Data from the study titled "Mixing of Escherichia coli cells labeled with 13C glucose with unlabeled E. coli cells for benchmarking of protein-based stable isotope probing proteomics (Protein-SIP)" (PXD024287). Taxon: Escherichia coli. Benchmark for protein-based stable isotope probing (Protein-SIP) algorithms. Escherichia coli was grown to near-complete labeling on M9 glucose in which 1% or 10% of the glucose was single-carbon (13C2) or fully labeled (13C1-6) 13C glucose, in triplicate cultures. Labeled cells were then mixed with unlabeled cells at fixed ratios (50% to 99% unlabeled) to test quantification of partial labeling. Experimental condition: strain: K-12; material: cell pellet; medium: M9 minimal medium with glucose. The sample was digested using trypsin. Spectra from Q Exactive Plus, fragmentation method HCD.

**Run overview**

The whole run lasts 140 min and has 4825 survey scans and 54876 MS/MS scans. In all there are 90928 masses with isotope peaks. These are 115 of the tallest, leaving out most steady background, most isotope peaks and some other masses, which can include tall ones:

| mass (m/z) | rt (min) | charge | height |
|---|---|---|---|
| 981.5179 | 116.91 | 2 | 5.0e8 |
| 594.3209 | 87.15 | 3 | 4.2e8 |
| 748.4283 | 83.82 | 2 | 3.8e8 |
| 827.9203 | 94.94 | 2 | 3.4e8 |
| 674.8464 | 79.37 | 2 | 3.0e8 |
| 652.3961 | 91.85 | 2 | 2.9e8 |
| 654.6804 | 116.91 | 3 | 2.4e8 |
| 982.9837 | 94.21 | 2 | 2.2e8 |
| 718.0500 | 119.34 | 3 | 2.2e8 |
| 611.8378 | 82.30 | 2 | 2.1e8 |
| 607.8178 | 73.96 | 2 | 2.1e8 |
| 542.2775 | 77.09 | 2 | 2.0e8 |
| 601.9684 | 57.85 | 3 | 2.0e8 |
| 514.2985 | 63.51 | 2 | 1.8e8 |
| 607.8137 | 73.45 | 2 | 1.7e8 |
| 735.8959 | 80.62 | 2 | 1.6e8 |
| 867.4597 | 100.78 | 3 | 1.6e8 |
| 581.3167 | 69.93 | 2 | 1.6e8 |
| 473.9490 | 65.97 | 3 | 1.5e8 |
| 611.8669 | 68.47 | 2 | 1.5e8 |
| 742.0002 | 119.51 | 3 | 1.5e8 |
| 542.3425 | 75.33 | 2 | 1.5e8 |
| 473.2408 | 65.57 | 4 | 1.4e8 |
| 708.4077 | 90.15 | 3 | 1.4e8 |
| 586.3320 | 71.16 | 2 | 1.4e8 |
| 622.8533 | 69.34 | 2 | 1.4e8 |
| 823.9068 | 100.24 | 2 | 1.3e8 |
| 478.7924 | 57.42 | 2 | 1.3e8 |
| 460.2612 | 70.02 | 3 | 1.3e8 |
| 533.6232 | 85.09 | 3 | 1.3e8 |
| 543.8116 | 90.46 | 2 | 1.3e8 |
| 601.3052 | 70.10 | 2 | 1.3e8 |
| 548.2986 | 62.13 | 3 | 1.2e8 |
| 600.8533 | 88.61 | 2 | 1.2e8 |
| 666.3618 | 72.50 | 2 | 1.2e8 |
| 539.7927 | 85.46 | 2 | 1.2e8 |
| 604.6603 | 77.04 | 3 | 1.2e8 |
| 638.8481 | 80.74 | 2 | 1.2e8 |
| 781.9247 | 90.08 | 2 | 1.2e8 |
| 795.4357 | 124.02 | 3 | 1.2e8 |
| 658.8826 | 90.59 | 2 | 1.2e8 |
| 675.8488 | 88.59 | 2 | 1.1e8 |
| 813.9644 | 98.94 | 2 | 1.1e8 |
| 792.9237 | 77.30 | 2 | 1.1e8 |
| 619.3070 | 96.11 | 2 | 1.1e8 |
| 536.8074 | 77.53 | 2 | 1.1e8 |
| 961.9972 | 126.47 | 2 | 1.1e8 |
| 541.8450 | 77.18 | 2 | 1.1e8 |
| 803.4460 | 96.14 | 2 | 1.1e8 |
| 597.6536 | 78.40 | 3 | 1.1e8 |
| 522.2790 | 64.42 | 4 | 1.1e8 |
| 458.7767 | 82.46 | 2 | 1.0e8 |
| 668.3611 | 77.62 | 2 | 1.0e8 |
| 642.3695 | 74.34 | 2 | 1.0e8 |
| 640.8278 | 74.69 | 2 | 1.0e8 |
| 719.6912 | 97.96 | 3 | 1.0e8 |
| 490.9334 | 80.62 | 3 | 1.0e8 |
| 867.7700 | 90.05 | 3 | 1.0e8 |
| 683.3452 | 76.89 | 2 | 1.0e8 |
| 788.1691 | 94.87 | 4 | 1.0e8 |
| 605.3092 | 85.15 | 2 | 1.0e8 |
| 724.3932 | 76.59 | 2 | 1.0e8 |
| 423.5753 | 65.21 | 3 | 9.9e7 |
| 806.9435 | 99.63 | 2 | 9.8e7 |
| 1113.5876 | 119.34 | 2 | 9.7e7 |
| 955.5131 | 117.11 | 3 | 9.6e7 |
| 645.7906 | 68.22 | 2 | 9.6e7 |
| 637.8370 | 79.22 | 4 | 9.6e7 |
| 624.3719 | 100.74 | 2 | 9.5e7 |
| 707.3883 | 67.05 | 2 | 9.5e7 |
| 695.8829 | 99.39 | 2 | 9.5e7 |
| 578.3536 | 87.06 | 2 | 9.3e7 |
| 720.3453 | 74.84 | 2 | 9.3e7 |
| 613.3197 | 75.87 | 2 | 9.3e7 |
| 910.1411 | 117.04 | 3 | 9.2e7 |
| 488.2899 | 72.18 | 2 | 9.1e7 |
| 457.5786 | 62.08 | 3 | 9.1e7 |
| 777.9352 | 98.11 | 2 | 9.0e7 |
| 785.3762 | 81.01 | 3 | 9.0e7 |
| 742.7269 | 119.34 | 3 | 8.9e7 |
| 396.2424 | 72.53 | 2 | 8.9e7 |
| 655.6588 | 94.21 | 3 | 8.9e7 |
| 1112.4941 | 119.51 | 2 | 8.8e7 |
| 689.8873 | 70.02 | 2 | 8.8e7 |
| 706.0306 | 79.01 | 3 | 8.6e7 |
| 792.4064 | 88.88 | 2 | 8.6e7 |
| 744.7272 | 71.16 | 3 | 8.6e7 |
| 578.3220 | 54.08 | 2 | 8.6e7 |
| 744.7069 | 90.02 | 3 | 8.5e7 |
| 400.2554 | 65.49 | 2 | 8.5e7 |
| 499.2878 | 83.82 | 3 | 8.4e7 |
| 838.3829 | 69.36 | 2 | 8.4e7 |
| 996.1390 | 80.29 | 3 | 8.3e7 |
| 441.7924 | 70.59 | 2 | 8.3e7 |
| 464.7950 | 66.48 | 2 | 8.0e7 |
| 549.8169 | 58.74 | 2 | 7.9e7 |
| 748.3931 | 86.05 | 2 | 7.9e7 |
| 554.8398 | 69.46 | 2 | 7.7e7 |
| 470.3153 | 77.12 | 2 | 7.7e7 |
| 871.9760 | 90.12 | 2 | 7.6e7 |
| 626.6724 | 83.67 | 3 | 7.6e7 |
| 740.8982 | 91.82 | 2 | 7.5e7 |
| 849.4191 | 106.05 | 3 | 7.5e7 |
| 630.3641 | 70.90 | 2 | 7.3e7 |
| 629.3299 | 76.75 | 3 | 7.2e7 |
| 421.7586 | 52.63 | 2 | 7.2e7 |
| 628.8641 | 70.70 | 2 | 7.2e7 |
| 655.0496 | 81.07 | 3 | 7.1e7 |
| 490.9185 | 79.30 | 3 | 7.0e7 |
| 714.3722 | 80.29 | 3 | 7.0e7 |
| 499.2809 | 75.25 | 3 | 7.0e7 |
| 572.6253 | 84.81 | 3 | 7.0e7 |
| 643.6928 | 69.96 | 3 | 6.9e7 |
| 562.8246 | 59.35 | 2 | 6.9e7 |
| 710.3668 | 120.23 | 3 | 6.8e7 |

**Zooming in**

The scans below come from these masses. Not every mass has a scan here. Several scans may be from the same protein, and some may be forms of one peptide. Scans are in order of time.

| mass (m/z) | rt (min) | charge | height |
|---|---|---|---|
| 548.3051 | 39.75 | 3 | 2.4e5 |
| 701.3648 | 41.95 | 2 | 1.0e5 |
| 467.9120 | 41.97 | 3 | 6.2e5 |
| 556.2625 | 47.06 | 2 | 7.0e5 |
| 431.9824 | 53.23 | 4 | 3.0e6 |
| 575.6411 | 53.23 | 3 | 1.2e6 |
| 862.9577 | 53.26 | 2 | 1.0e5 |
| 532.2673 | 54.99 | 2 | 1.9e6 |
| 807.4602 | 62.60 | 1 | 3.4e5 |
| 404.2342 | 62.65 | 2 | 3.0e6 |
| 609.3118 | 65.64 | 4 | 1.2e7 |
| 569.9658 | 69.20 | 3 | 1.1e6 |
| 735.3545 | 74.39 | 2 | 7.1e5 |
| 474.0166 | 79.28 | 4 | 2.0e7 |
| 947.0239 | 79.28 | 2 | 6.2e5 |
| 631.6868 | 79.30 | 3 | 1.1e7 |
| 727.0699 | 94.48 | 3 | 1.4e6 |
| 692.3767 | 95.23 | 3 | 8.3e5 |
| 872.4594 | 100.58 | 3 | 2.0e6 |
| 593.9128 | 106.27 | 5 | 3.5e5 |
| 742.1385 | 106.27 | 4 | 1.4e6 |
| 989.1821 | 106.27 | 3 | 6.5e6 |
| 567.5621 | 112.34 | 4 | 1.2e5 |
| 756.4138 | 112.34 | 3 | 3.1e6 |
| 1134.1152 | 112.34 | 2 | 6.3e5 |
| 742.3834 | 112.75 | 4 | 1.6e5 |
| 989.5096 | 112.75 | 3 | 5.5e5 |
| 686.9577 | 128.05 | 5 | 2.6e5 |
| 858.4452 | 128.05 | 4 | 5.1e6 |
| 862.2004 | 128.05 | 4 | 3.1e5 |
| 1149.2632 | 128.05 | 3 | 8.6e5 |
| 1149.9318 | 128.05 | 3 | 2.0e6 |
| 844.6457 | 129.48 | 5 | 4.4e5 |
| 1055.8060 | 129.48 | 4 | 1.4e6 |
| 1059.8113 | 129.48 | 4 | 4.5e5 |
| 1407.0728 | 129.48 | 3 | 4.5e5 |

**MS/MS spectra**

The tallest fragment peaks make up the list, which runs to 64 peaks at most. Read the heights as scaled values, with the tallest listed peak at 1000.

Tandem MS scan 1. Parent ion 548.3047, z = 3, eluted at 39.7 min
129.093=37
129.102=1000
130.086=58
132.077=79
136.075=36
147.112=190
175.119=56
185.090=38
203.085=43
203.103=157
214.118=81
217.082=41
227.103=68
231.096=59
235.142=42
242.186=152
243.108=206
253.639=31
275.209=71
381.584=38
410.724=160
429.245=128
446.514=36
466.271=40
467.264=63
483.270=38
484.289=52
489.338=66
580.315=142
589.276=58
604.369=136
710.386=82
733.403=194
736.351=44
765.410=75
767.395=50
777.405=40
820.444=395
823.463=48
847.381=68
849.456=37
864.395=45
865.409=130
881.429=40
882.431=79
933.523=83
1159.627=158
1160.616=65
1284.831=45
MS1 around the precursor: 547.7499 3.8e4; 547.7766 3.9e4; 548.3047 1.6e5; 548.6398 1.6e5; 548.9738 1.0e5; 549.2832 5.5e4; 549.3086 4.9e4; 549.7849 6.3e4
Marked peaks: y1-H2O at 129.102, y7 at 820.444, internal NQ at 243.108, y6 at 733.403, y1 at 147.112, y7++ at 410.724, y10 at 1159.627, b2 at 242.186, y10++ at 580.315, y5 at 604.369, y8 at 933.523, b6 at 710.386, y13++ at 765.410, y2 at 275.209, internal PE at 227.103, y4 at 489.338, y8++ at 467.264, y1-NH3 at 130.086, b4 at 484.289, b7 at 823.463, internal SE at 217.082, b4-H2O at 466.271
Peptide call: LKNQPELSEDTIKK
Reliability: 0.99
Protein: Phosphoenolpyruvate carboxylase (ppc, P00864)

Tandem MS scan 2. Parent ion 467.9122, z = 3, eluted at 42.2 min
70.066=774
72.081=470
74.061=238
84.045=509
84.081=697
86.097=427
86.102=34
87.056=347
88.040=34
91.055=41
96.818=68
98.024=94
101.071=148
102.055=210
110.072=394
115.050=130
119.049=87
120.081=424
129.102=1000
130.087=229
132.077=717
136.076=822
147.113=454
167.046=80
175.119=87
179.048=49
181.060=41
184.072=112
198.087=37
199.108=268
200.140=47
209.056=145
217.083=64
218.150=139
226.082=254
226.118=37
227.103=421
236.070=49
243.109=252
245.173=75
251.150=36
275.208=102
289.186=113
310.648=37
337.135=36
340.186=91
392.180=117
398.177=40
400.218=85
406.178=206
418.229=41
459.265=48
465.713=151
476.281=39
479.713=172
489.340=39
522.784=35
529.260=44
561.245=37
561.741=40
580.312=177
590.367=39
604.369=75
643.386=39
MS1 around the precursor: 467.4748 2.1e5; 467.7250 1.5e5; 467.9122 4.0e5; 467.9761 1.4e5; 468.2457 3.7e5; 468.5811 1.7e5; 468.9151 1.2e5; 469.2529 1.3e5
Relative to scan 1, the neutral mass is about 241.18 Da lighter. The peaks in common include scan 1's y1, y2, y4, y5 and y10++. Shifted by that mass: that scan's b4 to 243.109 (b2 here).
Marked peaks: y1-H2O at 129.102, imm. P at 70.066, imm. K-NH3 at 84.081, imm. E-H2O at 84.045, y1 at 147.113, imm. L/I at 86.097, a1 at 87.056, b2-NH3 at 226.082, b2 at 243.109, y1++ at 74.061, y1-NH3 at 130.087, imm. E at 102.055, y10++ at 580.312, imm. Q at 101.071, y2 at 275.208, internal PEL at 340.186, y5 at 604.369, y4++ at 245.173, y4 at 489.340, y9-H2O++ at 522.784, imm. D at 88.040
Peptide call: NQPELSEDTIKK
Reliability: 0.90
Protein: Phosphoenolpyruvate carboxylase (ppc, P00864)

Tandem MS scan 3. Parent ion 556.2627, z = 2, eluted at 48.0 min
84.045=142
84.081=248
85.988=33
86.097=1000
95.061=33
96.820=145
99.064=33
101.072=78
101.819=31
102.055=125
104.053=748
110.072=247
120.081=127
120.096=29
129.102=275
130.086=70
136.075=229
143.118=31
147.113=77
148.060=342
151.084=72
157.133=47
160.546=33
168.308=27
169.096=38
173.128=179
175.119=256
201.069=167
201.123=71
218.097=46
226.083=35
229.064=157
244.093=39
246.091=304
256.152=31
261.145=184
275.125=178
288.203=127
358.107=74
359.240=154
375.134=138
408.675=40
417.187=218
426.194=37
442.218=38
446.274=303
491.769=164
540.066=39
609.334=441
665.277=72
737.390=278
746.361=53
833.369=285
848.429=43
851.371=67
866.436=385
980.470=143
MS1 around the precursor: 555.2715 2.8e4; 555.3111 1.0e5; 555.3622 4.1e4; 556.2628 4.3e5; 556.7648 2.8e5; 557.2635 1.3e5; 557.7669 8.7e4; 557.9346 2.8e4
Marked peaks: imm. L/I at 86.097, imm. M at 104.053, y5 at 609.334, y7 at 866.436, b2 at 246.091, y4 at 446.274, y6 at 737.390, y1 at 175.119, imm. Y at 136.075, b2-NH3 at 229.064, y3 at 359.240, y8 at 980.470, imm. E-H2O at 84.045, b3 at 375.134, y2 at 288.203, imm. E at 102.055, imm. Q at 101.072, b3-NH3 at 358.107, a2 at 218.097, y7-H2O at 848.429, internal NE at 244.093, internal NE-H2O at 226.083
Peptide call: MNEQYSALR
Reliability: 0.99
Protein: Phosphoenolpyruvate carboxylase (ppc, P00864)

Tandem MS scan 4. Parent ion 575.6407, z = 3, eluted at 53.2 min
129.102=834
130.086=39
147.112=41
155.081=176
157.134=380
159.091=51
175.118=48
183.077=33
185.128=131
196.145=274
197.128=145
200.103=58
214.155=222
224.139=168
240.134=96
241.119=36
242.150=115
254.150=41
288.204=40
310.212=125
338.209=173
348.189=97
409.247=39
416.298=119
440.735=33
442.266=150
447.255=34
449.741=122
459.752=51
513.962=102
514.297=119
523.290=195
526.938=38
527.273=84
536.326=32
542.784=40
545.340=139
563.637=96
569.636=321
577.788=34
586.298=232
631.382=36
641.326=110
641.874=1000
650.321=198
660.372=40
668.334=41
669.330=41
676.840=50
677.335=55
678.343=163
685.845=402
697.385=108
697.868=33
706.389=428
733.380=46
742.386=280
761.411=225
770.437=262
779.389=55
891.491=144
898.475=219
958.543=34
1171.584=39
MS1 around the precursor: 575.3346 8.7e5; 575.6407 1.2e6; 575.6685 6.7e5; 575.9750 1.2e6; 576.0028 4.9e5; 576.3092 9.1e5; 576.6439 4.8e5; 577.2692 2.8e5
Marked peaks: y1-H2O at 129.102, y11++ at 685.845, precursor-H2O+++ at 569.636, y12++ at 742.386, y9++ at 586.298, y6 at 761.411, a2 at 214.155, y7 at 898.475, y10++ at 650.321, b3-NH3 at 338.209, b2-H2O at 224.139, y4 at 545.340, y7++ at 449.741, y3 at 416.298, b2 at 242.150, y10-H2O++ at 641.326, y11-NH3++ at 677.335, imm. W at 159.091, y11-H2O++ at 676.840, y12-H2O++ at 733.380, y1 at 147.112, y8++ at 542.784, y5 at 660.372, y1-NH3 at 130.086, b4-NH3 at 409.247, y9 at 1171.584, y9-NH3++ at 577.788, y7-H2O++ at 440.735
Peptide call: QLIAQSWHTDEIRK
Reliability: 0.99
Protein: Phosphoenolpyruvate carboxylase (ppc, P00864)
Likely interfering peptide: ALKEPARPMVAIVGGSK (3+), giving b2 at 185.128, y4 at 348.189, b4 at 442.266, y5 at 447.255, y10 at 958.543

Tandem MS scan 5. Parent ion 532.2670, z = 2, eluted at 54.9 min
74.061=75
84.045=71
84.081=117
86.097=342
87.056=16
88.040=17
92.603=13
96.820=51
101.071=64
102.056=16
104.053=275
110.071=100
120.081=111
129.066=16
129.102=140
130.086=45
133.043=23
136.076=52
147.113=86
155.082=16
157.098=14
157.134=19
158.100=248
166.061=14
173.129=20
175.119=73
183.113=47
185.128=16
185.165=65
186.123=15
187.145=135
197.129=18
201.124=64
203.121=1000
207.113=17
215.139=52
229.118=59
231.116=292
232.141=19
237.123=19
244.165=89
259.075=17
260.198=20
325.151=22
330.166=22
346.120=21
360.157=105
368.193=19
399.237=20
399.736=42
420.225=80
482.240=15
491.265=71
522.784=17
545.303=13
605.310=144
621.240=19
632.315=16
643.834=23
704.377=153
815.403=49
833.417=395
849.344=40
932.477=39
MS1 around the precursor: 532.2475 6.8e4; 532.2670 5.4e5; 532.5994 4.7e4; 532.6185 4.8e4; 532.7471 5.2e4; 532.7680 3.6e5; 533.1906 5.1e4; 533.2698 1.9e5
Marked peaks: a2 at 203.121, y7 at 833.417, imm. L/I at 86.097, b2 at 231.116, imm. M at 104.053, y6 at 704.377, y5 at 605.310, y1-H2O at 129.102, imm. K-NH3 at 84.081, b3 at 360.157, y1 at 147.113, y3 at 420.225, y4 at 491.265, imm. E-H2O at 84.045, internal VE-CO at 201.124, internal VE at 229.118, y7-H2O at 815.403, y1-NH3 at 130.086, y8 at 932.477, imm. C(cam) at 133.043, internal NAC[Carbamidomethyl] at 346.120, y2 at 260.198, imm. N at 87.056, imm. E at 102.056
Peptide call: MVEVNAC[Carbamidomethyl]LK
Reliability: 0.99
Protein: Phosphoenolpyruvate carboxylase (ppc, P00864)

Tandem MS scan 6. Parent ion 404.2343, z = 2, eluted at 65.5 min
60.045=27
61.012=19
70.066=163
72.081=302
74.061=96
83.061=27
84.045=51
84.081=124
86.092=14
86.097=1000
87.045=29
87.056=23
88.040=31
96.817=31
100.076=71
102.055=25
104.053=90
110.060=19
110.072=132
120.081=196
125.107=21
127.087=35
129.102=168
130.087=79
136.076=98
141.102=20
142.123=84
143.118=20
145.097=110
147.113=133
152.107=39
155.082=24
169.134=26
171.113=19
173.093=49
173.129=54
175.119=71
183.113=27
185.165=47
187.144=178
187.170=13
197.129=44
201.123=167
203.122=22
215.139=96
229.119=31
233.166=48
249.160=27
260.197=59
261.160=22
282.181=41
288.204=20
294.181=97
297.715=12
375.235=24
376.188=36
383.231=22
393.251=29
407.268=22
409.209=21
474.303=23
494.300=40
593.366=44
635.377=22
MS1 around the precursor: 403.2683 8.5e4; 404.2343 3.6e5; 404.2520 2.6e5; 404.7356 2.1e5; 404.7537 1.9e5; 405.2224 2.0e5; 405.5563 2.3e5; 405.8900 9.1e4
Marked peaks: imm. L/I at 86.097, imm. F at 120.081, y1-H2O at 129.102, y1 at 147.113, imm. K-NH3 at 84.081, a2 at 145.097, imm. T at 74.061, y1-NH3 at 130.087, y2 at 260.197, b2 at 173.093, internal DLF at 376.188, imm. D at 88.040, b2-H2O at 155.082, y5 at 635.377, y3 at 407.268
Peptide call: ATDLFLK
Reliability: 0.95
Protein: Phosphoenolpyruvate carboxylase (ppc, P00864)

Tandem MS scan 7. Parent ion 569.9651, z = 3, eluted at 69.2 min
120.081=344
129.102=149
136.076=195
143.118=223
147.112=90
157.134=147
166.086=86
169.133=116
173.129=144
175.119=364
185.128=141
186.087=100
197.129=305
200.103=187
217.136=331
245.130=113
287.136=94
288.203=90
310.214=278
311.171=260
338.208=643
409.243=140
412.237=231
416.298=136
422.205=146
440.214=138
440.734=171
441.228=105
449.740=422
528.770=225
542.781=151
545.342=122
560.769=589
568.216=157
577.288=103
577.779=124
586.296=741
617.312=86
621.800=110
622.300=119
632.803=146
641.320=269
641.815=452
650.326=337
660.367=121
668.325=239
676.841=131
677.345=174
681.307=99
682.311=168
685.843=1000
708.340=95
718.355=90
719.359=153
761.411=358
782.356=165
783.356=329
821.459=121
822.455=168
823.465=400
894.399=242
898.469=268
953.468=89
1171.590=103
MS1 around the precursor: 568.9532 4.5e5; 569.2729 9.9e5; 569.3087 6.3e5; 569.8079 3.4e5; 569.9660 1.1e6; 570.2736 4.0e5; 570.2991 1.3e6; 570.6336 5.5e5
Against scan 4, the neutral mass is about 17.03 Da lighter. Recurring here: that scan's y6, y7, y7++, y8++, y9, y9++, y10++ and y11++.
Marked peaks: y11++ at 685.843, y9++ at 586.296, b3 at 338.208, y10-NH3++ at 641.815, y7++ at 449.740, y6 at 761.411, y10++ at 650.326, a2 at 197.129, a3 at 310.214, y10-H2O++ at 641.320, y7 at 898.469, internal AQ at 200.103, y11-H2O++ iso1 at 677.345, y7-H2O++ at 440.734, y8++ at 542.781, y1-H2O at 129.102, internal IA-CO at 157.134, internal IA at 185.128, b4 at 409.243, y3 at 416.298, y11-H2O++ at 676.841, y9-NH3++ at 577.779, y4 at 545.342, y5 at 660.367, y7-NH3++ at 441.228, y9-H2O++ at 577.288, y9 at 1171.590, internal AQS at 287.136, y1 at 147.112
Peptide call: [Gln->pyro-Glu]-QLIAQSWHTDEIRK
Reliability: 0.99
Protein: Phosphoenolpyruvate carboxylase (ppc, P00864)

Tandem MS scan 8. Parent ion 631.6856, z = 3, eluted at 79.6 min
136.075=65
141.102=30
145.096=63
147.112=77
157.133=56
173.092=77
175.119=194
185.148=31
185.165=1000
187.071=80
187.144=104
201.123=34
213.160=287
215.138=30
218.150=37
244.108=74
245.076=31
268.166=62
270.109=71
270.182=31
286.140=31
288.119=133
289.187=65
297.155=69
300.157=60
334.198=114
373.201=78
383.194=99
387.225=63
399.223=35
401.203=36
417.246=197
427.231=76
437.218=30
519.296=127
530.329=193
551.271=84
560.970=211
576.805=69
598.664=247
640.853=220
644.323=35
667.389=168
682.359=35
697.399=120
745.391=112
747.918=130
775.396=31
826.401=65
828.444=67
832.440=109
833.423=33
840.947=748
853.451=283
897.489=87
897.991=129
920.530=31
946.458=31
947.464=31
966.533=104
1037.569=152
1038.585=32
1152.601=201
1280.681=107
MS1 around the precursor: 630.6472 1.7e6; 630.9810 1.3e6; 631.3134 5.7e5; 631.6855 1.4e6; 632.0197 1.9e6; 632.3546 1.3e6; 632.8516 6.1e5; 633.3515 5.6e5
Marked peaks: a2 at 185.165, y15++ at 840.947, b2 at 213.160, y7 at 853.451, y16+++ at 598.664, y11++ at 640.853, y15+++ at 560.970, y10 at 1152.601, y3 at 417.246, y1 at 175.119, y4 at 530.329, y5 at 667.389, y9 at 1037.569, internal GET at 288.119, y13++ at 747.918, y16++ iso1 at 897.991, y9++ at 519.296, y12++ at 697.399, y5++ at 334.198, y15-NH3++ at 832.440, internal TI-CO at 187.144, y8 at 966.533, y16++ at 897.489, internal GE at 187.071, y7++ at 427.231, internal GET-H2O at 270.109, y10++ at 576.805, internal LGE at 300.157, internal LGET at 401.203, b13++ at 682.359, b4 at 399.223, b3 at 270.182, internal TI at 215.138
Peptide call: VLGETIKDALGEHILER
Reliability: 0.99
Protein: Phosphoenolpyruvate carboxylase (ppc, P00864)

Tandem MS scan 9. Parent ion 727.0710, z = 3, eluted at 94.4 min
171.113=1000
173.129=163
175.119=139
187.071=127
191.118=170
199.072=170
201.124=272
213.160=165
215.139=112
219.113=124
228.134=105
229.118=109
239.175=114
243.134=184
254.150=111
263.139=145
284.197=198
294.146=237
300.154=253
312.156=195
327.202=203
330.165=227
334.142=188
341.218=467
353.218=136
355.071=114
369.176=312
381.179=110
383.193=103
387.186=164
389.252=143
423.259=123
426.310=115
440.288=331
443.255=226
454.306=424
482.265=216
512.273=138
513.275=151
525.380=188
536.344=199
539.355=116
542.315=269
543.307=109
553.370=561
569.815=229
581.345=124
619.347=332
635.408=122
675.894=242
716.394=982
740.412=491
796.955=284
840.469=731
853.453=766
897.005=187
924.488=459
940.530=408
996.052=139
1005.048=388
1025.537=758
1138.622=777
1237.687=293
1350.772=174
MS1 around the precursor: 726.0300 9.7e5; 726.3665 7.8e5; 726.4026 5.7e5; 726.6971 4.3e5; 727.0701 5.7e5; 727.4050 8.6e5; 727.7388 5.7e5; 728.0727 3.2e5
Marked peaks: b2 at 171.113, y6 at 716.394, y10 at 1138.622, y7 at 853.453, y9 at 1025.537, y15++ at 840.469, y13++ at 740.412, y8 at 924.488, y17++ at 940.530, y18++ at 1005.048, y5 at 619.347, b4-H2O at 369.176, y11 at 1237.687, y14++ at 796.955, internal SL at 201.124, b3 at 300.154, y12++ at 675.894, y10++ at 569.815, internal ESL at 330.165, b5-H2O at 482.265, internal ESL-H2O at 312.156, y16++ at 897.005, internal LE at 243.134, y12 at 1350.772, internal LV at 213.160, b4 at 387.186, internal SL-CO at 173.129, y9++ at 513.275, y3 at 389.252, y18-H2O++ at 996.052, y1 at 175.119, internal LT at 215.139, internal VE at 229.118
Peptide call: AVESLSLELVLTAHPTEITR
Reliability: 0.99
Protein: Phosphoenolpyruvate carboxylase (ppc, P00864)

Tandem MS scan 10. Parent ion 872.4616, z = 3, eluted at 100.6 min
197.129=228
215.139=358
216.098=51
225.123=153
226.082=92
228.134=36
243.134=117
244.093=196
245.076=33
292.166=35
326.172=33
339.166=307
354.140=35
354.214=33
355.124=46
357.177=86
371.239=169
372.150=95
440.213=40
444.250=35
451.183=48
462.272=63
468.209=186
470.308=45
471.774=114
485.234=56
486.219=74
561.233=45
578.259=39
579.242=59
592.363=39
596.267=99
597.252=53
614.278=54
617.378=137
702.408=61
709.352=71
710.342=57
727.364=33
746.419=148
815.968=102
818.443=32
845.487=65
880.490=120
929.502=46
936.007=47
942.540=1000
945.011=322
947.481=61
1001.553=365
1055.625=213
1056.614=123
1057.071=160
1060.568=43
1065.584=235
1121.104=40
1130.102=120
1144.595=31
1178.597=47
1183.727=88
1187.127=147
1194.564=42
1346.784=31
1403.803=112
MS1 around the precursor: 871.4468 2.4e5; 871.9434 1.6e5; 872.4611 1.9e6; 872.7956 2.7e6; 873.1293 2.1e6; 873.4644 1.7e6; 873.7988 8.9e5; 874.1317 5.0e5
Marked peaks: y8 at 942.540, y17++ at 1001.553, a2 at 215.139, y16++ at 945.011, b3-H2O at 339.166, y18++ at 1065.584, internal PV at 197.129, y9 at 1055.625, internal NE at 244.093, b4-H2O at 468.209, y3 at 371.239, y18-NH3++ at 1057.071, b2-H2O at 225.123, y6 at 746.419, y20++ at 1187.127, y5 at 617.378, y15++ at 880.490, y19++ at 1130.102, b2 at 243.134, y8++ at 471.774, y12 at 1403.803, y14++ at 815.968, b5-H2O at 596.267, internal NEQ at 372.150, internal NE-H2O at 226.082, y10 at 1183.727, b3 at 357.177, b4 at 486.219, b6-H2O at 709.352, y7 at 845.487, internal LGYK at 462.272, y12++ at 702.408, b6-NH3 at 710.342, internal LNEQ at 485.234, b5 at 614.278, b5-NH3 at 597.252, internal NE-CO at 216.098, y16-H2O++ at 936.007, y4 at 470.308, b10-H2O at 1194.564, y19-H2O++ at 1121.104, y10++ at 592.363, internal LN at 228.134, internal YK at 292.166, internal NEQ-H2O at 354.140, b6 at 727.364, internal PVE at 326.172, y3-NH3 at 354.214, y11 at 1346.784
Peptide call: ELNEQLEENLGYKLPVEFVPVR
Reliability: 0.99
Protein: Phosphoenolpyruvate carboxylase (ppc, P00864)

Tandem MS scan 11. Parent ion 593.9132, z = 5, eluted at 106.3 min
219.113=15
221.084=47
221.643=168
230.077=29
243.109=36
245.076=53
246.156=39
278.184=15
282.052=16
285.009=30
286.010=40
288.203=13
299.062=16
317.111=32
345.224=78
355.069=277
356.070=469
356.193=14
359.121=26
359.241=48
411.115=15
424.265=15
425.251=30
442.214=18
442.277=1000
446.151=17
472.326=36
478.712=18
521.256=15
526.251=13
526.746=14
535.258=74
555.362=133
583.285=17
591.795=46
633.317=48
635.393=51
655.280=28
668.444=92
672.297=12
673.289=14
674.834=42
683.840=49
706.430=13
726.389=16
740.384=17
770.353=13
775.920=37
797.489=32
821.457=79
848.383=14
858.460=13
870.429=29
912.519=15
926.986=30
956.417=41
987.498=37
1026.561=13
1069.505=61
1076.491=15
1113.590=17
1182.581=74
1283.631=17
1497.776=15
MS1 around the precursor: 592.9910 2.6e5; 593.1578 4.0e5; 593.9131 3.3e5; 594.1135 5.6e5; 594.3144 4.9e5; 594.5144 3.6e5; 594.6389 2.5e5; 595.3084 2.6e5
Marked peaks: y4 at 442.277, y4++ at 221.643, y5 at 555.362, y6 at 668.444, y3 at 345.224, b11 at 1182.581, b10++ at 535.258, b10 at 1069.505, internal DE at 245.076, b13-H2O++ at 683.840, b12-H2O++ at 633.317, b11++ at 591.795, b9 at 956.417, y2 at 246.156, b3 at 243.109, internal SND at 317.111, y7 at 797.489, b17++ at 926.986, y4-NH3 at 425.251, b16++ at 870.429, internal ND at 230.077, internal NDE at 359.121, b9++ at 478.712, b11-NH3++ at 583.285, b12 at 1283.631, internal SNDE at 446.151, b14-H2O++ at 740.384, y10 at 1113.590, y13-NH3++ at 726.389, y4-H2O at 424.265, y5++ at 278.184, y8 at 912.519, b14 at 1497.776, internal LQN at 356.193, b10-NH3++ at 526.746, b10-H2O++ at 526.251, y9 at 1026.561
Peptide call: AGNDANRQELLTTLQNLSNDELLPVAR
Reliability: 0.99
Protein: Phosphoenolpyruvate carboxylase (ppc, P00864)
Likely interfering peptide: AGGVFTDEAIDAYIALR (3+), giving y2 at 288.203, y3 at 359.241, y4 at 472.326, y7 at 821.457, b9 at 848.383, b11 at 1076.491

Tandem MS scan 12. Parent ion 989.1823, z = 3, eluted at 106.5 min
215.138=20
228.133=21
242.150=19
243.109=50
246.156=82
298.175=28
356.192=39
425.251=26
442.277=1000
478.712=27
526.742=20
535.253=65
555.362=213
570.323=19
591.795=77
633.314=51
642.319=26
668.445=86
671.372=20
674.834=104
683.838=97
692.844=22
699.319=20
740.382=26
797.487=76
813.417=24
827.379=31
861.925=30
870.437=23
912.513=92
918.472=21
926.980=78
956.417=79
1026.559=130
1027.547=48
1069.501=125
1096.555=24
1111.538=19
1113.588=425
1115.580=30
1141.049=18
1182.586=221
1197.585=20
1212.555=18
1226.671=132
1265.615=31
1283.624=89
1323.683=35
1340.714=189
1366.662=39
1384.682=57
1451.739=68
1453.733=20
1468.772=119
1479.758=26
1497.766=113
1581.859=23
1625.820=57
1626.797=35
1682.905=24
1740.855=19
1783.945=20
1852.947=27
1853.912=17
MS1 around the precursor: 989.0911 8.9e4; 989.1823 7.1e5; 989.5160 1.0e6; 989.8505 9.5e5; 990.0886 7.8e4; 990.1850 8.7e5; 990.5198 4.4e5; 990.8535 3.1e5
Same neutral mass as scan 11, at another charge and at about the same time. Shared peaks include scan 11's y2, y4, y5, y6, y7, y8, y9 and y10.
Marked peaks: y4 at 442.277, y10 at 1113.588, b11 at 1182.586, y5 at 555.362, y12 at 1340.714, y11 at 1226.671, y9 at 1026.559, b10 at 1069.501, y13 at 1468.772, b14 at 1497.766, b13-H2O++ at 683.838, y8 at 912.513, b12 at 1283.624, y6 at 668.445, y2 at 246.156, b9 at 956.417, b17++ at 926.980, b11++ at 591.795, y7 at 797.487, y13-NH3 at 1451.739, b10++ at 535.253, b13 at 1384.682, b15 at 1625.820, b12-H2O++ at 633.314, b3 at 243.109, internal LQN at 356.192, b13-H2O at 1366.662, y12-NH3 at 1323.683, b8 at 827.379, b12-H2O at 1265.615, b16-NH3++ at 861.925, b17 at 1852.947, b9++ at 478.712, y4-NH3 at 425.251, b12++ at 642.319, b14-H2O++ at 740.382, b14-H2O at 1479.758, y15 at 1682.905, b15++ at 813.417, y10-NH3 at 1096.555, b16++ at 870.437, y14 at 1581.859, b13++ at 692.844, b17-NH3++ at 918.472, internal NL at 228.133, b7 at 699.319, internal LT at 215.138, b10-NH3++ at 526.742, b22-NH3++ at 1197.585, y16 at 1783.945, internal LQ at 242.150
Peptide call: AGNDANRQELLTTLQNLSNDELLPVAR
Reliability: 0.99
Protein: Phosphoenolpyruvate carboxylase (ppc, P00864)

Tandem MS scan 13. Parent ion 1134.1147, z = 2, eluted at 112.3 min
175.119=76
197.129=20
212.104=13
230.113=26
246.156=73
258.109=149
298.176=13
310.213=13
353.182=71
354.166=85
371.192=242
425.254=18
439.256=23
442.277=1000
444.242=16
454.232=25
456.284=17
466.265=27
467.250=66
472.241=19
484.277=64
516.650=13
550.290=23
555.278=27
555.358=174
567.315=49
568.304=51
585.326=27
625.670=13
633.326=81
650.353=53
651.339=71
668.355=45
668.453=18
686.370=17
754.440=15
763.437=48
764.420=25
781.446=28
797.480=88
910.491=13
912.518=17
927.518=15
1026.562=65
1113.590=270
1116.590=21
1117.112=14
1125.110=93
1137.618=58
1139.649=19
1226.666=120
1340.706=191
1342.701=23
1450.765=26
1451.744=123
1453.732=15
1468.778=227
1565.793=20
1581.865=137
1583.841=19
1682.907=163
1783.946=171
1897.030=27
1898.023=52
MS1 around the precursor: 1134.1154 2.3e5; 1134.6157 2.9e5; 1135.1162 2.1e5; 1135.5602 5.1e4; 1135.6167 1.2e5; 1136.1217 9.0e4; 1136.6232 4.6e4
Compared with scan 12, this peptide measures about 698.31 Da lighter. The peaks in common include scan 12's y9, y10, y11, y12, y13, y14, y15 and y16. Moved by the same mass: that scan's b9 to 258.109 (b2 here), b10 to 371.192 (b3 here), b11 to 484.277 (b4 here), b12 to 585.326 (b5 here), b13 to 686.370 (b6 here).
Marked peaks: y4 at 442.277, y10 at 1113.590, b3 at 371.192, y13 at 1468.778, y12 at 1340.706, y5 at 555.358, y16 at 1783.946, y15 at 1682.907, b2 at 258.109, y14 at 1581.865, y13-NH3 at 1451.744, y11 at 1226.666, precursor-H2O++ at 1125.110, y7 at 797.480, b3-NH3 at 354.166, y1 at 175.119, y2 at 246.156, b3-H2O at 353.182, b4-NH3 at 467.250, y9 at 1026.562, b4 at 484.277, b10-NH3 at 1137.618, y17 iso1 at 1898.023, b5-NH3 at 568.304, b5-H2O at 567.315, b6-H2O at 668.355, b7-H2O at 781.446, b5 at 585.326, b4-H2O at 466.265, y17 at 1897.030, a2 at 230.113, y13-H2O at 1450.765, internal PV at 197.129, y6 at 668.453, y4-NH3 at 425.254, y8 at 912.518, b6 at 686.370, a4 at 456.284, internal TTLQ at 444.242, b8 at 927.518, b13-NH3 at 1453.732, b8-NH3 at 910.491, internal LPV at 310.213
Peptide call: QELLTTLQNLSNDELLPVAR
Reliability: 0.99
Protein: Phosphoenolpyruvate carboxylase (ppc, P00864)

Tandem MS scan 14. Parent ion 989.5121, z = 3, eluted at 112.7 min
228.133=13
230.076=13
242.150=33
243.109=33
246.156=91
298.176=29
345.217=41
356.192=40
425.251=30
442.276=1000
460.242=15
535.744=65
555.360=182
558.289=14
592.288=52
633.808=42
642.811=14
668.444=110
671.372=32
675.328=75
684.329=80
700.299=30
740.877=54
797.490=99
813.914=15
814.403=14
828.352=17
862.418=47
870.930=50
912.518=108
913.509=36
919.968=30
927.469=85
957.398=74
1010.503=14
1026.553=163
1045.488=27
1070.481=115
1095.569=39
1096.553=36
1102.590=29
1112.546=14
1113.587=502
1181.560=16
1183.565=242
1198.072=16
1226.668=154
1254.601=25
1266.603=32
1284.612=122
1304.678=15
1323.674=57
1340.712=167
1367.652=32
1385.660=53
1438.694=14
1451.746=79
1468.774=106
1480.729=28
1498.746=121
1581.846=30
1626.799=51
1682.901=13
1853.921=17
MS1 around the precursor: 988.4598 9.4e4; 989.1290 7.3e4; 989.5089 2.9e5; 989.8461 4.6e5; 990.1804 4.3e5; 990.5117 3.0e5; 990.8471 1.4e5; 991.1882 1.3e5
Relative to scan 11, this peptide measures about 0.98 Da heavier. The peaks in common include scan 11's y2, y4, y5, y6, y7, y8, y9 and y10. Shifted by that mass, divided by the ion's charge: scan 11's b9 to 957.398, b10 to 1070.481, b10++ to 535.744, b11 to 1183.565, b11++ to 592.288.
Marked peaks: y4 at 442.276, y10 at 1113.587, b11 at 1183.565, y5 at 555.360, y12 at 1340.712, y9 at 1026.553, y11 at 1226.668, b12 at 1284.612, b14 at 1498.746, b10 at 1070.481, y6 at 668.444, y8 at 912.518, y13 at 1468.774, y7 at 797.490, y2 at 246.156, b17++ at 927.469, b13-H2O++ at 684.329, y13-NH3 at 1451.746, b9 at 957.398, b10++ at 535.744, y12-NH3 at 1323.674, b14-H2O++ at 740.877, b13 at 1385.660, b11++ at 592.288, b15 at 1626.799, b16++ at 870.930, b16-NH3++ at 862.418, b12-H2O++ at 633.808, internal LQN at 356.192, y10-H2O at 1095.569, y10-NH3 at 1096.553, b3 at 243.109, internal LQ at 242.150, b12-H2O at 1266.603, b13-H2O at 1367.652, b7 at 700.299, y14 at 1581.846, y4-NH3 at 425.251, b14-H2O at 1480.729, b23-NH3++ at 1254.601, b17 at 1853.921, b8 at 828.352, b22-NH3++ at 1198.072, b15++ at 813.914, b12++ at 642.811, internal NL at 228.133, y15 at 1682.901, internal ND at 230.076
Peptide call: AGNDAN[Deamidated]RQELLTTLQNLSNDELLPVAR
Reliability: 0.85
Other candidates: AGN[Deamidated]DANRQELLTTLQNLSNDELLPVAR - 0.10
These differ only in where the modification sits.
Protein: Phosphoenolpyruvate carboxylase (ppc, P00864)

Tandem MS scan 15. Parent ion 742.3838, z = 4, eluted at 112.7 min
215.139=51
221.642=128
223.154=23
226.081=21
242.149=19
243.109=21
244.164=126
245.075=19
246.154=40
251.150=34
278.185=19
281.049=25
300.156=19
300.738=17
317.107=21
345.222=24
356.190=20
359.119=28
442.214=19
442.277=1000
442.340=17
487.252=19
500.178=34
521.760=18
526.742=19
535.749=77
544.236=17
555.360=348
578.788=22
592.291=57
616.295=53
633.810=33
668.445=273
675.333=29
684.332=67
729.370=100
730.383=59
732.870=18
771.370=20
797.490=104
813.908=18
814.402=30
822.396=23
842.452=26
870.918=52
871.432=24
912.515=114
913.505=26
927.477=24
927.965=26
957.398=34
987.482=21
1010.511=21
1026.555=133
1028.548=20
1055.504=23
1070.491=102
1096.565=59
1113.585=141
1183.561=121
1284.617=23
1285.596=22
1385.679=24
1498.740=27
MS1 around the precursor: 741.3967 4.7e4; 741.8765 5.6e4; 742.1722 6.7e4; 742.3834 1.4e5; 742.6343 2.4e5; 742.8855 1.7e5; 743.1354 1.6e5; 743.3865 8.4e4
Marked peaks: y4 at 442.277, y5 at 555.360, y6 at 668.445, y10 at 1113.585, y9 at 1026.555, y4++ at 221.642, b11 at 1183.561, y8 at 912.515, y7 at 797.490, b10 at 1070.491, b10++ at 535.749, b13-H2O++ at 684.332, y10-NH3 at 1096.565, b11++ at 592.291, b16++ at 870.918, internal LT at 215.139, y2 at 246.154, b9 at 957.398, b12-H2O++ at 633.810, b15++ iso1 at 814.402, b4 at 359.119, b14 at 1498.740, b13 at 1385.679, b17++ at 927.477, y3 at 345.222, b12 at 1284.617, b3-H2O at 226.081, internal SND at 317.107, internal QN at 243.109, internal LQN at 356.190, y5++ at 278.185, internal LQ at 242.149, internal DE at 245.075, b10-H2O++ at 526.742, b15++ at 813.908
Peptide call: AGN[Deamidated]DANRQELLTTLQNLSNDELLPVAR
Reliability: 0.50
Other candidates: AGNDAN[Deamidated]RQELLTTLQNLSNDELLPVAR - 0.35; none of these - 0.15
These differ only in where the modification sits.
Protein: Phosphoenolpyruvate carboxylase (ppc, P00864)

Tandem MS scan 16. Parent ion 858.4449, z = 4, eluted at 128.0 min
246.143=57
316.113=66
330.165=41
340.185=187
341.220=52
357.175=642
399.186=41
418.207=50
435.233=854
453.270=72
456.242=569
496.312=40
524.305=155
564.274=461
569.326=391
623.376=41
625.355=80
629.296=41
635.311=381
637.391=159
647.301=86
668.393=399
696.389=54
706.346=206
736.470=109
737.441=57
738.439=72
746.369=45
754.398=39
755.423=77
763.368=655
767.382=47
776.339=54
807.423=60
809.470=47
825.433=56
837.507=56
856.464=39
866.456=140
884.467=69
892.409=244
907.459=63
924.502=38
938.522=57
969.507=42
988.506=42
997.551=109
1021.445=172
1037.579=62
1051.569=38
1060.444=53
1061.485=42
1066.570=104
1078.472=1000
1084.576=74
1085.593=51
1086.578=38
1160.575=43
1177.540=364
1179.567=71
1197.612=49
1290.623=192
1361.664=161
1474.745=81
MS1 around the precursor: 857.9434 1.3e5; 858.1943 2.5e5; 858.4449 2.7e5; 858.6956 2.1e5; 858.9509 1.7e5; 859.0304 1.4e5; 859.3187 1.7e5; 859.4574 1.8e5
Marked peaks: y10 at 1078.472, y3 at 435.233, y7 at 763.368, b3 at 357.175, b4 at 456.242, y4 at 564.274, b6 at 668.393, b5 at 569.326, y5 at 635.311, y11 at 1177.540, y8 at 892.409, y6 at 706.346, y12 at 1290.623, internal PEL at 340.185, y9 at 1021.445, y13 at 1361.664, internal PELLAL at 637.391, internal PELLA at 524.305, b8-H2O at 866.456, b9 at 997.551, b10-H2O at 1066.570, y14 at 1474.745, b7 at 755.423, b10 at 1084.576, internal PELL at 453.270, b8 at 884.467, internal GEE at 316.113, y17++ at 907.459, y3-NH3 at 418.207, b11-H2O at 1197.612, internal EATP at 399.186, internal SEL at 330.165
Peptide call: DIQVLVSELSMVEATPELLALVGEEGAAEPYR isolated at M+2
Reliability: 0.99
Protein: Phosphoenolpyruvate carboxylase (ppc, P00864)

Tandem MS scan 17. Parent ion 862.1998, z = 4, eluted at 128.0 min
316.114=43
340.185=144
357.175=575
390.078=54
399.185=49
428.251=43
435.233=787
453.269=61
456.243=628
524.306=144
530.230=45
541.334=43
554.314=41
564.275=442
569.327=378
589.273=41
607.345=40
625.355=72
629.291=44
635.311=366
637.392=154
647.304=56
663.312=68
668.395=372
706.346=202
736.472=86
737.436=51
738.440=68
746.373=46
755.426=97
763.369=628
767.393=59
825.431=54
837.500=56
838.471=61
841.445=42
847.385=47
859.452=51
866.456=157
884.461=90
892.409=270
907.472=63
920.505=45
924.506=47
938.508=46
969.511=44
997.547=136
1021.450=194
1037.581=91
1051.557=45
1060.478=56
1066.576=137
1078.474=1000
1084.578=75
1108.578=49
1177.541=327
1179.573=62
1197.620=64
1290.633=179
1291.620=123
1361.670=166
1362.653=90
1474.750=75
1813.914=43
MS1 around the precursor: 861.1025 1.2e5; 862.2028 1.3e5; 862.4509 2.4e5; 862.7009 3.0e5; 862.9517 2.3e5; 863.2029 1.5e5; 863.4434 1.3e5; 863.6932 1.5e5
Marked peaks: y10 at 1078.474, y3 at 435.233, b4 at 456.243, y7 at 763.369, b3 at 357.175, y4 at 564.275, b5 at 569.327, b6 at 668.395, y5 at 635.311, y11 at 1177.541, y8 at 892.409, y6 at 706.346, y9 at 1021.450, y12 at 1290.633, y13 at 1361.670, b8-H2O at 866.456, internal PELLAL at 637.392, internal PEL at 340.185, internal PELLA at 524.306, b10-H2O at 1066.576, b9 at 997.547, b7 at 755.426, b8 at 884.461, y14 at 1474.750, b10 at 1084.578, y17++ at 907.472, internal PELL at 453.269, y10-H2O at 1060.478, internal EATP at 399.185, y17 at 1813.914, a4 at 428.251, a5 at 541.334, internal GEE at 316.114, y11++ at 589.273
Peptide call: DIQVLVSELSM[Oxidation]VEATPELLALVGEEGAAEPYR isolated at M+1
Reliability: 0.90
Protein: Phosphoenolpyruvate carboxylase (ppc, P00864)

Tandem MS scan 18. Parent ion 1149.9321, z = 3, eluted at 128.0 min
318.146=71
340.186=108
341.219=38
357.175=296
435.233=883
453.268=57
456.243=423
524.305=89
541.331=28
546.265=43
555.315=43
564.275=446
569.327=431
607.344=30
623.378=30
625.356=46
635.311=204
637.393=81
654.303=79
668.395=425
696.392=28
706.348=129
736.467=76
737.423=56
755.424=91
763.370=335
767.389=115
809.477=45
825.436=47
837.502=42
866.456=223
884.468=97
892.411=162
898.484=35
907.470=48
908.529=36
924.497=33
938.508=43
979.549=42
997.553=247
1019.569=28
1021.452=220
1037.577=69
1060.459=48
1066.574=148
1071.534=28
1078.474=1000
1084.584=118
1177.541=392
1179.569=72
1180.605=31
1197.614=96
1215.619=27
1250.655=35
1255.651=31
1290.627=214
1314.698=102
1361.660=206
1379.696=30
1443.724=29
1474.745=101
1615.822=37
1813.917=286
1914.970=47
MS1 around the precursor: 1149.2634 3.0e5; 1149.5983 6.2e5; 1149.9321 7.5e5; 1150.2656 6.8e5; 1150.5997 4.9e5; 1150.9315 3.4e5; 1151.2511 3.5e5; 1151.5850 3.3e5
Marked peaks: y10 at 1078.474, y3 at 435.233, y4 at 564.275, b5 at 569.327, b6 at 668.395, b4 at 456.243, y11 at 1177.541, y7 at 763.370, b3 at 357.175, y17 at 1813.917, b9 at 997.553, b8-H2O at 866.456, y9 at 1021.452, y12 at 1290.627, y13 at 1361.660, y5 at 635.311, y8 at 892.411, b10-H2O at 1066.574, y6 at 706.348, b10 at 1084.584, internal PEL at 340.186, y14 at 1474.745, b8 at 884.468, b7 at 755.424, internal PELLA at 524.305, internal PELLAL at 637.393, internal PELL at 453.268, y10-H2O at 1060.459, y17++ at 907.470, y18 at 1914.970, y4-H2O at 546.265, b9-H2O at 979.549, internal IQV at 341.219, a5 at 541.331
Peptide call: DIQVLVSELSM[Oxidation]VEATPELLALVGEEGAAEPYR isolated at M+3
Reliability: 0.75
Other candidates: DIQVLVSELSMVEATP[Oxidation]ELLALVGEEGAAEPYR isolated at M+3 - 0.10
These differ only in where the modification sits.
Protein: Phosphoenolpyruvate carboxylase (ppc, P00864)

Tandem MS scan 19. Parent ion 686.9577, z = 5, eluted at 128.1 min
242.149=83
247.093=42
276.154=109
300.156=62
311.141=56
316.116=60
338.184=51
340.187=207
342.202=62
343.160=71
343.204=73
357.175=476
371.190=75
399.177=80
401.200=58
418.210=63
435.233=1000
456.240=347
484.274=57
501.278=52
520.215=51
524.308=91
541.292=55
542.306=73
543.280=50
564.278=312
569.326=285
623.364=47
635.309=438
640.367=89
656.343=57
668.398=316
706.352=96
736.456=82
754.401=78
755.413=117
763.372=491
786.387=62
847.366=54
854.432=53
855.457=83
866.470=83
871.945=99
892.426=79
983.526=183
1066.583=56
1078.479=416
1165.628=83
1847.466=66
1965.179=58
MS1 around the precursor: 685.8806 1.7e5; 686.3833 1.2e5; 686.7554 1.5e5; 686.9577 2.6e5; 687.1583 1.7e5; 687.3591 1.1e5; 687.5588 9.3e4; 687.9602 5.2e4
Marked peaks: y3 at 435.233, y7 at 763.372, b3 at 357.175, y5 at 635.309, y10 at 1078.479, b4 at 456.240, b6 at 668.398, y4 at 564.278, b5 at 569.326, internal PEL at 340.187, y6 at 706.352, internal PELLA at 524.308, internal IQ at 242.149, b8-H2O at 866.470, y8 at 892.426, y3-NH3 at 418.210, internal VEA at 300.156, internal GEE at 316.116, internal VEAT at 401.200, b10-H2O at 1066.583, y2 at 338.184
Peptide call: DIQVLVSELSMVEATPELLALVGEEGAAEPYR isolated at M+2
Reliability: 0.90
Protein: Phosphoenolpyruvate carboxylase (ppc, P00864)

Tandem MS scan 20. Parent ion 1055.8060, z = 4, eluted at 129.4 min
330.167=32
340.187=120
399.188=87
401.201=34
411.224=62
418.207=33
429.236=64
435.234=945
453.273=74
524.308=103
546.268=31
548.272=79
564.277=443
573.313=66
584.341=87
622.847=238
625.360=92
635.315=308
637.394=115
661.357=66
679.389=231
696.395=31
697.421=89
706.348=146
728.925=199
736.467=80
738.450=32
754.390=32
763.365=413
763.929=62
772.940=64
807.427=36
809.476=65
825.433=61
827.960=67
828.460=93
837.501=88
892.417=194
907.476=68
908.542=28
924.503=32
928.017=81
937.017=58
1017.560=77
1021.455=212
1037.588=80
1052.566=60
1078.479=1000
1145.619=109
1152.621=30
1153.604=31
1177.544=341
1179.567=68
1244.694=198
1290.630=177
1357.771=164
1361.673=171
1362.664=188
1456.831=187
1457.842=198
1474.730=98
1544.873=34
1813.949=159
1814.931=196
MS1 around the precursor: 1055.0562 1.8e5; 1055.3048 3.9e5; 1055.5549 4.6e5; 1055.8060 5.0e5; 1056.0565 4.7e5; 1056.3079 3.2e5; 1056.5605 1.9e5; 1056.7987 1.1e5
Marked peaks: y10 at 1078.479, y3 at 435.234, y4 at 564.277, y7 at 763.365, y11 at 1177.544, y5 at 635.315, b11++ at 622.847, b12++ at 679.389, y9 at 1021.455, b13++ at 728.925, b13 iso1 at 1457.842, b11 at 1244.694, y8 at 892.417, b13 at 1456.831, y12 at 1290.630, y13 at 1361.673, b12 at 1357.771, y17 at 1813.949, y6 at 706.348, internal PEL at 340.187, internal PELLAL at 637.394, b10 at 1145.619, internal PELLA at 524.308, b15-H2O++ iso1 at 828.460, internal EATP at 399.188, b17-H2O++ at 928.017, b5 at 548.272, b9 at 1017.560, internal PELL at 453.273, y17++ at 907.476, b15-H2O++ at 827.960, b10++ at 573.313, b6 at 661.357, internal LVSE at 429.236, b14-NH3++ at 763.929, b17++ at 937.017, b4 at 401.201, y3-NH3 at 418.207, internal TDL at 330.167, y4-H2O at 546.268
Peptide call: ATDLFLKDIQVLVSELSMVEATPELLALVGEEGAAEPYR isolated at M+3
Reliability: 0.99
Protein: Phosphoenolpyruvate carboxylase (ppc, P00864)

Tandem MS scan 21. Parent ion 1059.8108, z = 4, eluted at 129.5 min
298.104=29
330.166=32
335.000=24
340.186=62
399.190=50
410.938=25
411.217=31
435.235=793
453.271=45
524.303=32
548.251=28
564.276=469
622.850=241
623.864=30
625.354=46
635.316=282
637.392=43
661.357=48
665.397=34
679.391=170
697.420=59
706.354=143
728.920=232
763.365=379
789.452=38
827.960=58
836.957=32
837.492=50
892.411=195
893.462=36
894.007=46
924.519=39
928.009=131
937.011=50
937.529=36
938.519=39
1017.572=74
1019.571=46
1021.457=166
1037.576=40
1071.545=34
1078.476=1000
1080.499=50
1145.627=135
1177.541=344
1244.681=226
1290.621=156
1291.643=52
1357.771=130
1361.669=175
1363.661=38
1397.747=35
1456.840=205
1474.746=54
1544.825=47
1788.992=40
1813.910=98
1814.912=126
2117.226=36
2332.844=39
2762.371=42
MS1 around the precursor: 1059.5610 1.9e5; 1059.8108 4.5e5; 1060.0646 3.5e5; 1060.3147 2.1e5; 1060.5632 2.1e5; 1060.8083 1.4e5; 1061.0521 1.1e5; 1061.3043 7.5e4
Marked peaks: y10 at 1078.476, y3 at 435.235, y4 at 564.276, y7 at 763.365, y11 at 1177.541, y5 at 635.316, b11++ at 622.850, b13++ at 728.920, b11 at 1244.681, b13 at 1456.840, y8 at 892.411, y13 at 1361.669, b12++ at 679.391, y9 at 1021.457, y12 at 1290.621, y6 at 706.354, b10 at 1145.627, b17-H2O++ at 928.009, b12 at 1357.771, y17 iso1 at 1814.912, y17 at 1813.910, b9 at 1017.572, internal PEL at 340.186, b15-H2O++ at 827.960, y14 at 1474.746, b17++ at 937.011, internal EATP at 399.190, b6 at 661.357, internal PELL at 453.271, internal PELLAL at 637.392, b7 at 789.452, b15++ at 836.957, internal TDL at 330.166
Peptide call: ATDLFLKDIQVLVSELSM[Oxidation]VEATPELLALVGEEGAAEPYR isolated at M+3
Reliability: 0.90
Protein: Phosphoenolpyruvate carboxylase (ppc, P00864)

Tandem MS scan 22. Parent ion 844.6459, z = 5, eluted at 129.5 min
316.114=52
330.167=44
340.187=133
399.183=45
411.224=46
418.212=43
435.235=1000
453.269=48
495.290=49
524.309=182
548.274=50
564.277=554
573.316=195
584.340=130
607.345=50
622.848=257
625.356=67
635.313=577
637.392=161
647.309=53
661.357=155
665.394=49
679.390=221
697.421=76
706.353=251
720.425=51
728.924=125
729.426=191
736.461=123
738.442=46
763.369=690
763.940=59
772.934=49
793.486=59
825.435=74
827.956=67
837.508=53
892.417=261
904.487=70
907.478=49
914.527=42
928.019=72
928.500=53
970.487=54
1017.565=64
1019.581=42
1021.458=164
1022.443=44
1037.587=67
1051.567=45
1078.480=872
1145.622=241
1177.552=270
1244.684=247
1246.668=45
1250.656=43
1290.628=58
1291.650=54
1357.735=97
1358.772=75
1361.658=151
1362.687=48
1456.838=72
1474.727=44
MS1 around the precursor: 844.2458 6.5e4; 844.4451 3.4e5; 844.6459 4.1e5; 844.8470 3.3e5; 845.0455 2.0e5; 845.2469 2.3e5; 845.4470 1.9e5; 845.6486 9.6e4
Marked peaks: y3 at 435.235, y10 at 1078.480, y7 at 763.369, y5 at 635.313, y4 at 564.277, y11 at 1177.552, y8 at 892.417, b11++ at 622.848, y6 at 706.353, b11 at 1244.684, b10 at 1145.622, b12++ at 679.390, b10++ at 573.316, b13++ iso1 at 729.426, internal PELLA at 524.309, y9 at 1021.458, internal PELLAL at 637.392, b6 at 661.357, y13 at 1361.658, internal PEL at 340.187, b13++ at 728.924, b13 at 1456.838, b17-H2O++ at 928.019, b8 at 904.487, b15-H2O++ at 827.956, b9 at 1017.565, b14-NH3++ at 763.940, y12 at 1290.628, b17-NH3++ at 928.500, internal GEE at 316.114, b5 at 548.274, y17++ at 907.478, internal PELL at 453.269, internal TDL at 330.167, y3-NH3 at 418.212
Peptide call: ATDLFLKDIQVLVSELSMVEATPELLALVGEEGAAEPYR isolated at M+2
Reliability: 0.99
Protein: Phosphoenolpyruvate carboxylase (ppc, P00864)

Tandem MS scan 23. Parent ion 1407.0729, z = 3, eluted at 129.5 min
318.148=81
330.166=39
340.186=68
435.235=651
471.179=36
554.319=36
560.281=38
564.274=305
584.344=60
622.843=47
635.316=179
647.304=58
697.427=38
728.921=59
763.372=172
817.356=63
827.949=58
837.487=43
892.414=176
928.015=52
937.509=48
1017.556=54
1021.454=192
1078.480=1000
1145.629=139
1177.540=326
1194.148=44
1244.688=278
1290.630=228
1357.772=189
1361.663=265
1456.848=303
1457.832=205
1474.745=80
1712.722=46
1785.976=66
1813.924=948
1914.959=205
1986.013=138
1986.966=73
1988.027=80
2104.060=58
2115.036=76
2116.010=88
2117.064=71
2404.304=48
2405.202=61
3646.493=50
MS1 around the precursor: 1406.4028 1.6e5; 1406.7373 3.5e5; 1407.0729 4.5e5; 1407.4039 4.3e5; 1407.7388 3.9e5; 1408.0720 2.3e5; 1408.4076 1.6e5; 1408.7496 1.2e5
Marked peaks: y10 at 1078.480, y17 at 1813.924, y3 at 435.235, y11 at 1177.540, y4 at 564.274, b13 at 1456.848, b11 at 1244.688, y13 at 1361.663, y12 at 1290.630, y18 at 1914.959, y9 at 1021.454, b12 at 1357.772, y5 at 635.316, y8 at 892.414, y7 at 763.372, b10 at 1145.629, y19 at 1986.013, internal SMV at 318.148, y14 at 1474.745, y20 at 2115.036, internal PEL at 340.186, b16 at 1785.976, b13++ at 728.921, b15-H2O++ at 827.949, b9 at 1017.556, b17-H2O++ at 928.015, b11++ at 622.843, internal TDL at 330.166
Peptide call: ATDLFLKDIQVLVSELSMVEATPELLALVGEEGAAEPYR isolated at M+2
Reliability: 0.99
Protein: Phosphoenolpyruvate carboxylase (ppc, P00864)

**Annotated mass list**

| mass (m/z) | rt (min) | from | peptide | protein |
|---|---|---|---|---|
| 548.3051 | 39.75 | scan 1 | LKNQPELSEDTIKK | ppc |
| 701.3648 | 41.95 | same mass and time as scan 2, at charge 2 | NQPELSEDTIKK | ppc |
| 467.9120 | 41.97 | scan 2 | NQPELSEDTIKK | ppc |
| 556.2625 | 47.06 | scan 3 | MNEQYSALR | ppc |
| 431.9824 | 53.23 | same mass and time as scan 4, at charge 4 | QLIAQSWHTDEIRK | ppc |
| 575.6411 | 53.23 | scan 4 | QLIAQSWHTDEIRK | ppc |
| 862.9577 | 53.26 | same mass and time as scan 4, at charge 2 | QLIAQSWHTDEIRK | ppc |
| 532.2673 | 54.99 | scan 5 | MVEVNAC[Carbamidomethyl]LK | ppc |
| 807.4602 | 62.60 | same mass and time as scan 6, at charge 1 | ATDLFLK | ppc |
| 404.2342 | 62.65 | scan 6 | ATDLFLK | ppc |
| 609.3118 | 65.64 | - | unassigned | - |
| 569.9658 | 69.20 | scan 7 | [Gln->pyro-Glu]-QLIAQSWHTDEIRK | ppc |
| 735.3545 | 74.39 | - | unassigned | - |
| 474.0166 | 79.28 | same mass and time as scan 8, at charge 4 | VLGETIKDALGEHILER | ppc |
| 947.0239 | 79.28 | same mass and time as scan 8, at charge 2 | VLGETIKDALGEHILER | ppc |
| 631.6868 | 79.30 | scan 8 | VLGETIKDALGEHILER | ppc |
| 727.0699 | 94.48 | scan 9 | AVESLSLELVLTAHPTEITR | ppc |
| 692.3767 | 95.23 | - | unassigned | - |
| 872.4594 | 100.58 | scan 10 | ELNEQLEENLGYKLPVEFVPVR | ppc |
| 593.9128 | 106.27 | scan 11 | AGNDANRQELLTTLQNLSNDELLPVAR | ppc |
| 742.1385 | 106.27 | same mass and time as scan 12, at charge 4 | AGNDANRQELLTTLQNLSNDELLPVAR | ppc |
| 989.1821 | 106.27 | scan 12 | AGNDANRQELLTTLQNLSNDELLPVAR | ppc |
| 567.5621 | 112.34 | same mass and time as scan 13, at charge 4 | QELLTTLQNLSNDELLPVAR | ppc |
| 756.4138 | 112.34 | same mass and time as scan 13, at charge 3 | QELLTTLQNLSNDELLPVAR | ppc |
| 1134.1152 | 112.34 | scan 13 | QELLTTLQNLSNDELLPVAR | ppc |
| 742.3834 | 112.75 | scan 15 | AGN[Deamidated]DANRQELLTTLQNLSNDELLPVAR (site uncertain) | ppc |
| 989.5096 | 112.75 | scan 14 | AGNDAN[Deamidated]RQELLTTLQNLSNDELLPVAR (site uncertain) | ppc |
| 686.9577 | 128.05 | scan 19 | DIQVLVSELSMVEATPELLALVGEEGAAEPYR isolated at M+2 | ppc |
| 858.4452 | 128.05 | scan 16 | DIQVLVSELSMVEATPELLALVGEEGAAEPYR isolated at M+2 | ppc |
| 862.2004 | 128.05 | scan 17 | DIQVLVSELSM[Oxidation]VEATPELLALVGEEGAAEPYR isolated at M+1 | ppc |
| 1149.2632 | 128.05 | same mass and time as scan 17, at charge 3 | DIQVLVSELSM[Oxidation]VEATPELLALVGEEGAAEPYR isolated at M+1 | ppc |
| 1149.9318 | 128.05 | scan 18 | DIQVLVSELSM[Oxidation]VEATPELLALVGEEGAAEPYR isolated at M+3 (site uncertain) | ppc |
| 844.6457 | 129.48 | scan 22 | ATDLFLKDIQVLVSELSMVEATPELLALVGEEGAAEPYR isolated at M+2 | ppc |
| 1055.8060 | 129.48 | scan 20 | ATDLFLKDIQVLVSELSMVEATPELLALVGEEGAAEPYR isolated at M+3 | ppc |
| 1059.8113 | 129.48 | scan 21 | ATDLFLKDIQVLVSELSM[Oxidation]VEATPELLALVGEEGAAEPYR isolated at M+3 | ppc |
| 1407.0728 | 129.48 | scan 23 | ATDLFLKDIQVLVSELSMVEATPELLALVGEEGAAEPYR isolated at M+2 | ppc |

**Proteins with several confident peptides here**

- Scans 1, 2, 3, 4, 5, 6, 7, 8, 9, 10, 11, 12, 13, 14, 15, 16, 17, 18, 19, 20, 21, 22 and 23: 13 peptides of Phosphoenolpyruvate carboxylase (ppc, P00864). These scans cover residues 1-9, 18-34, 47-73, 111-144, 151-159, 180-193, 223-244 and 275-313 of its 883 residues.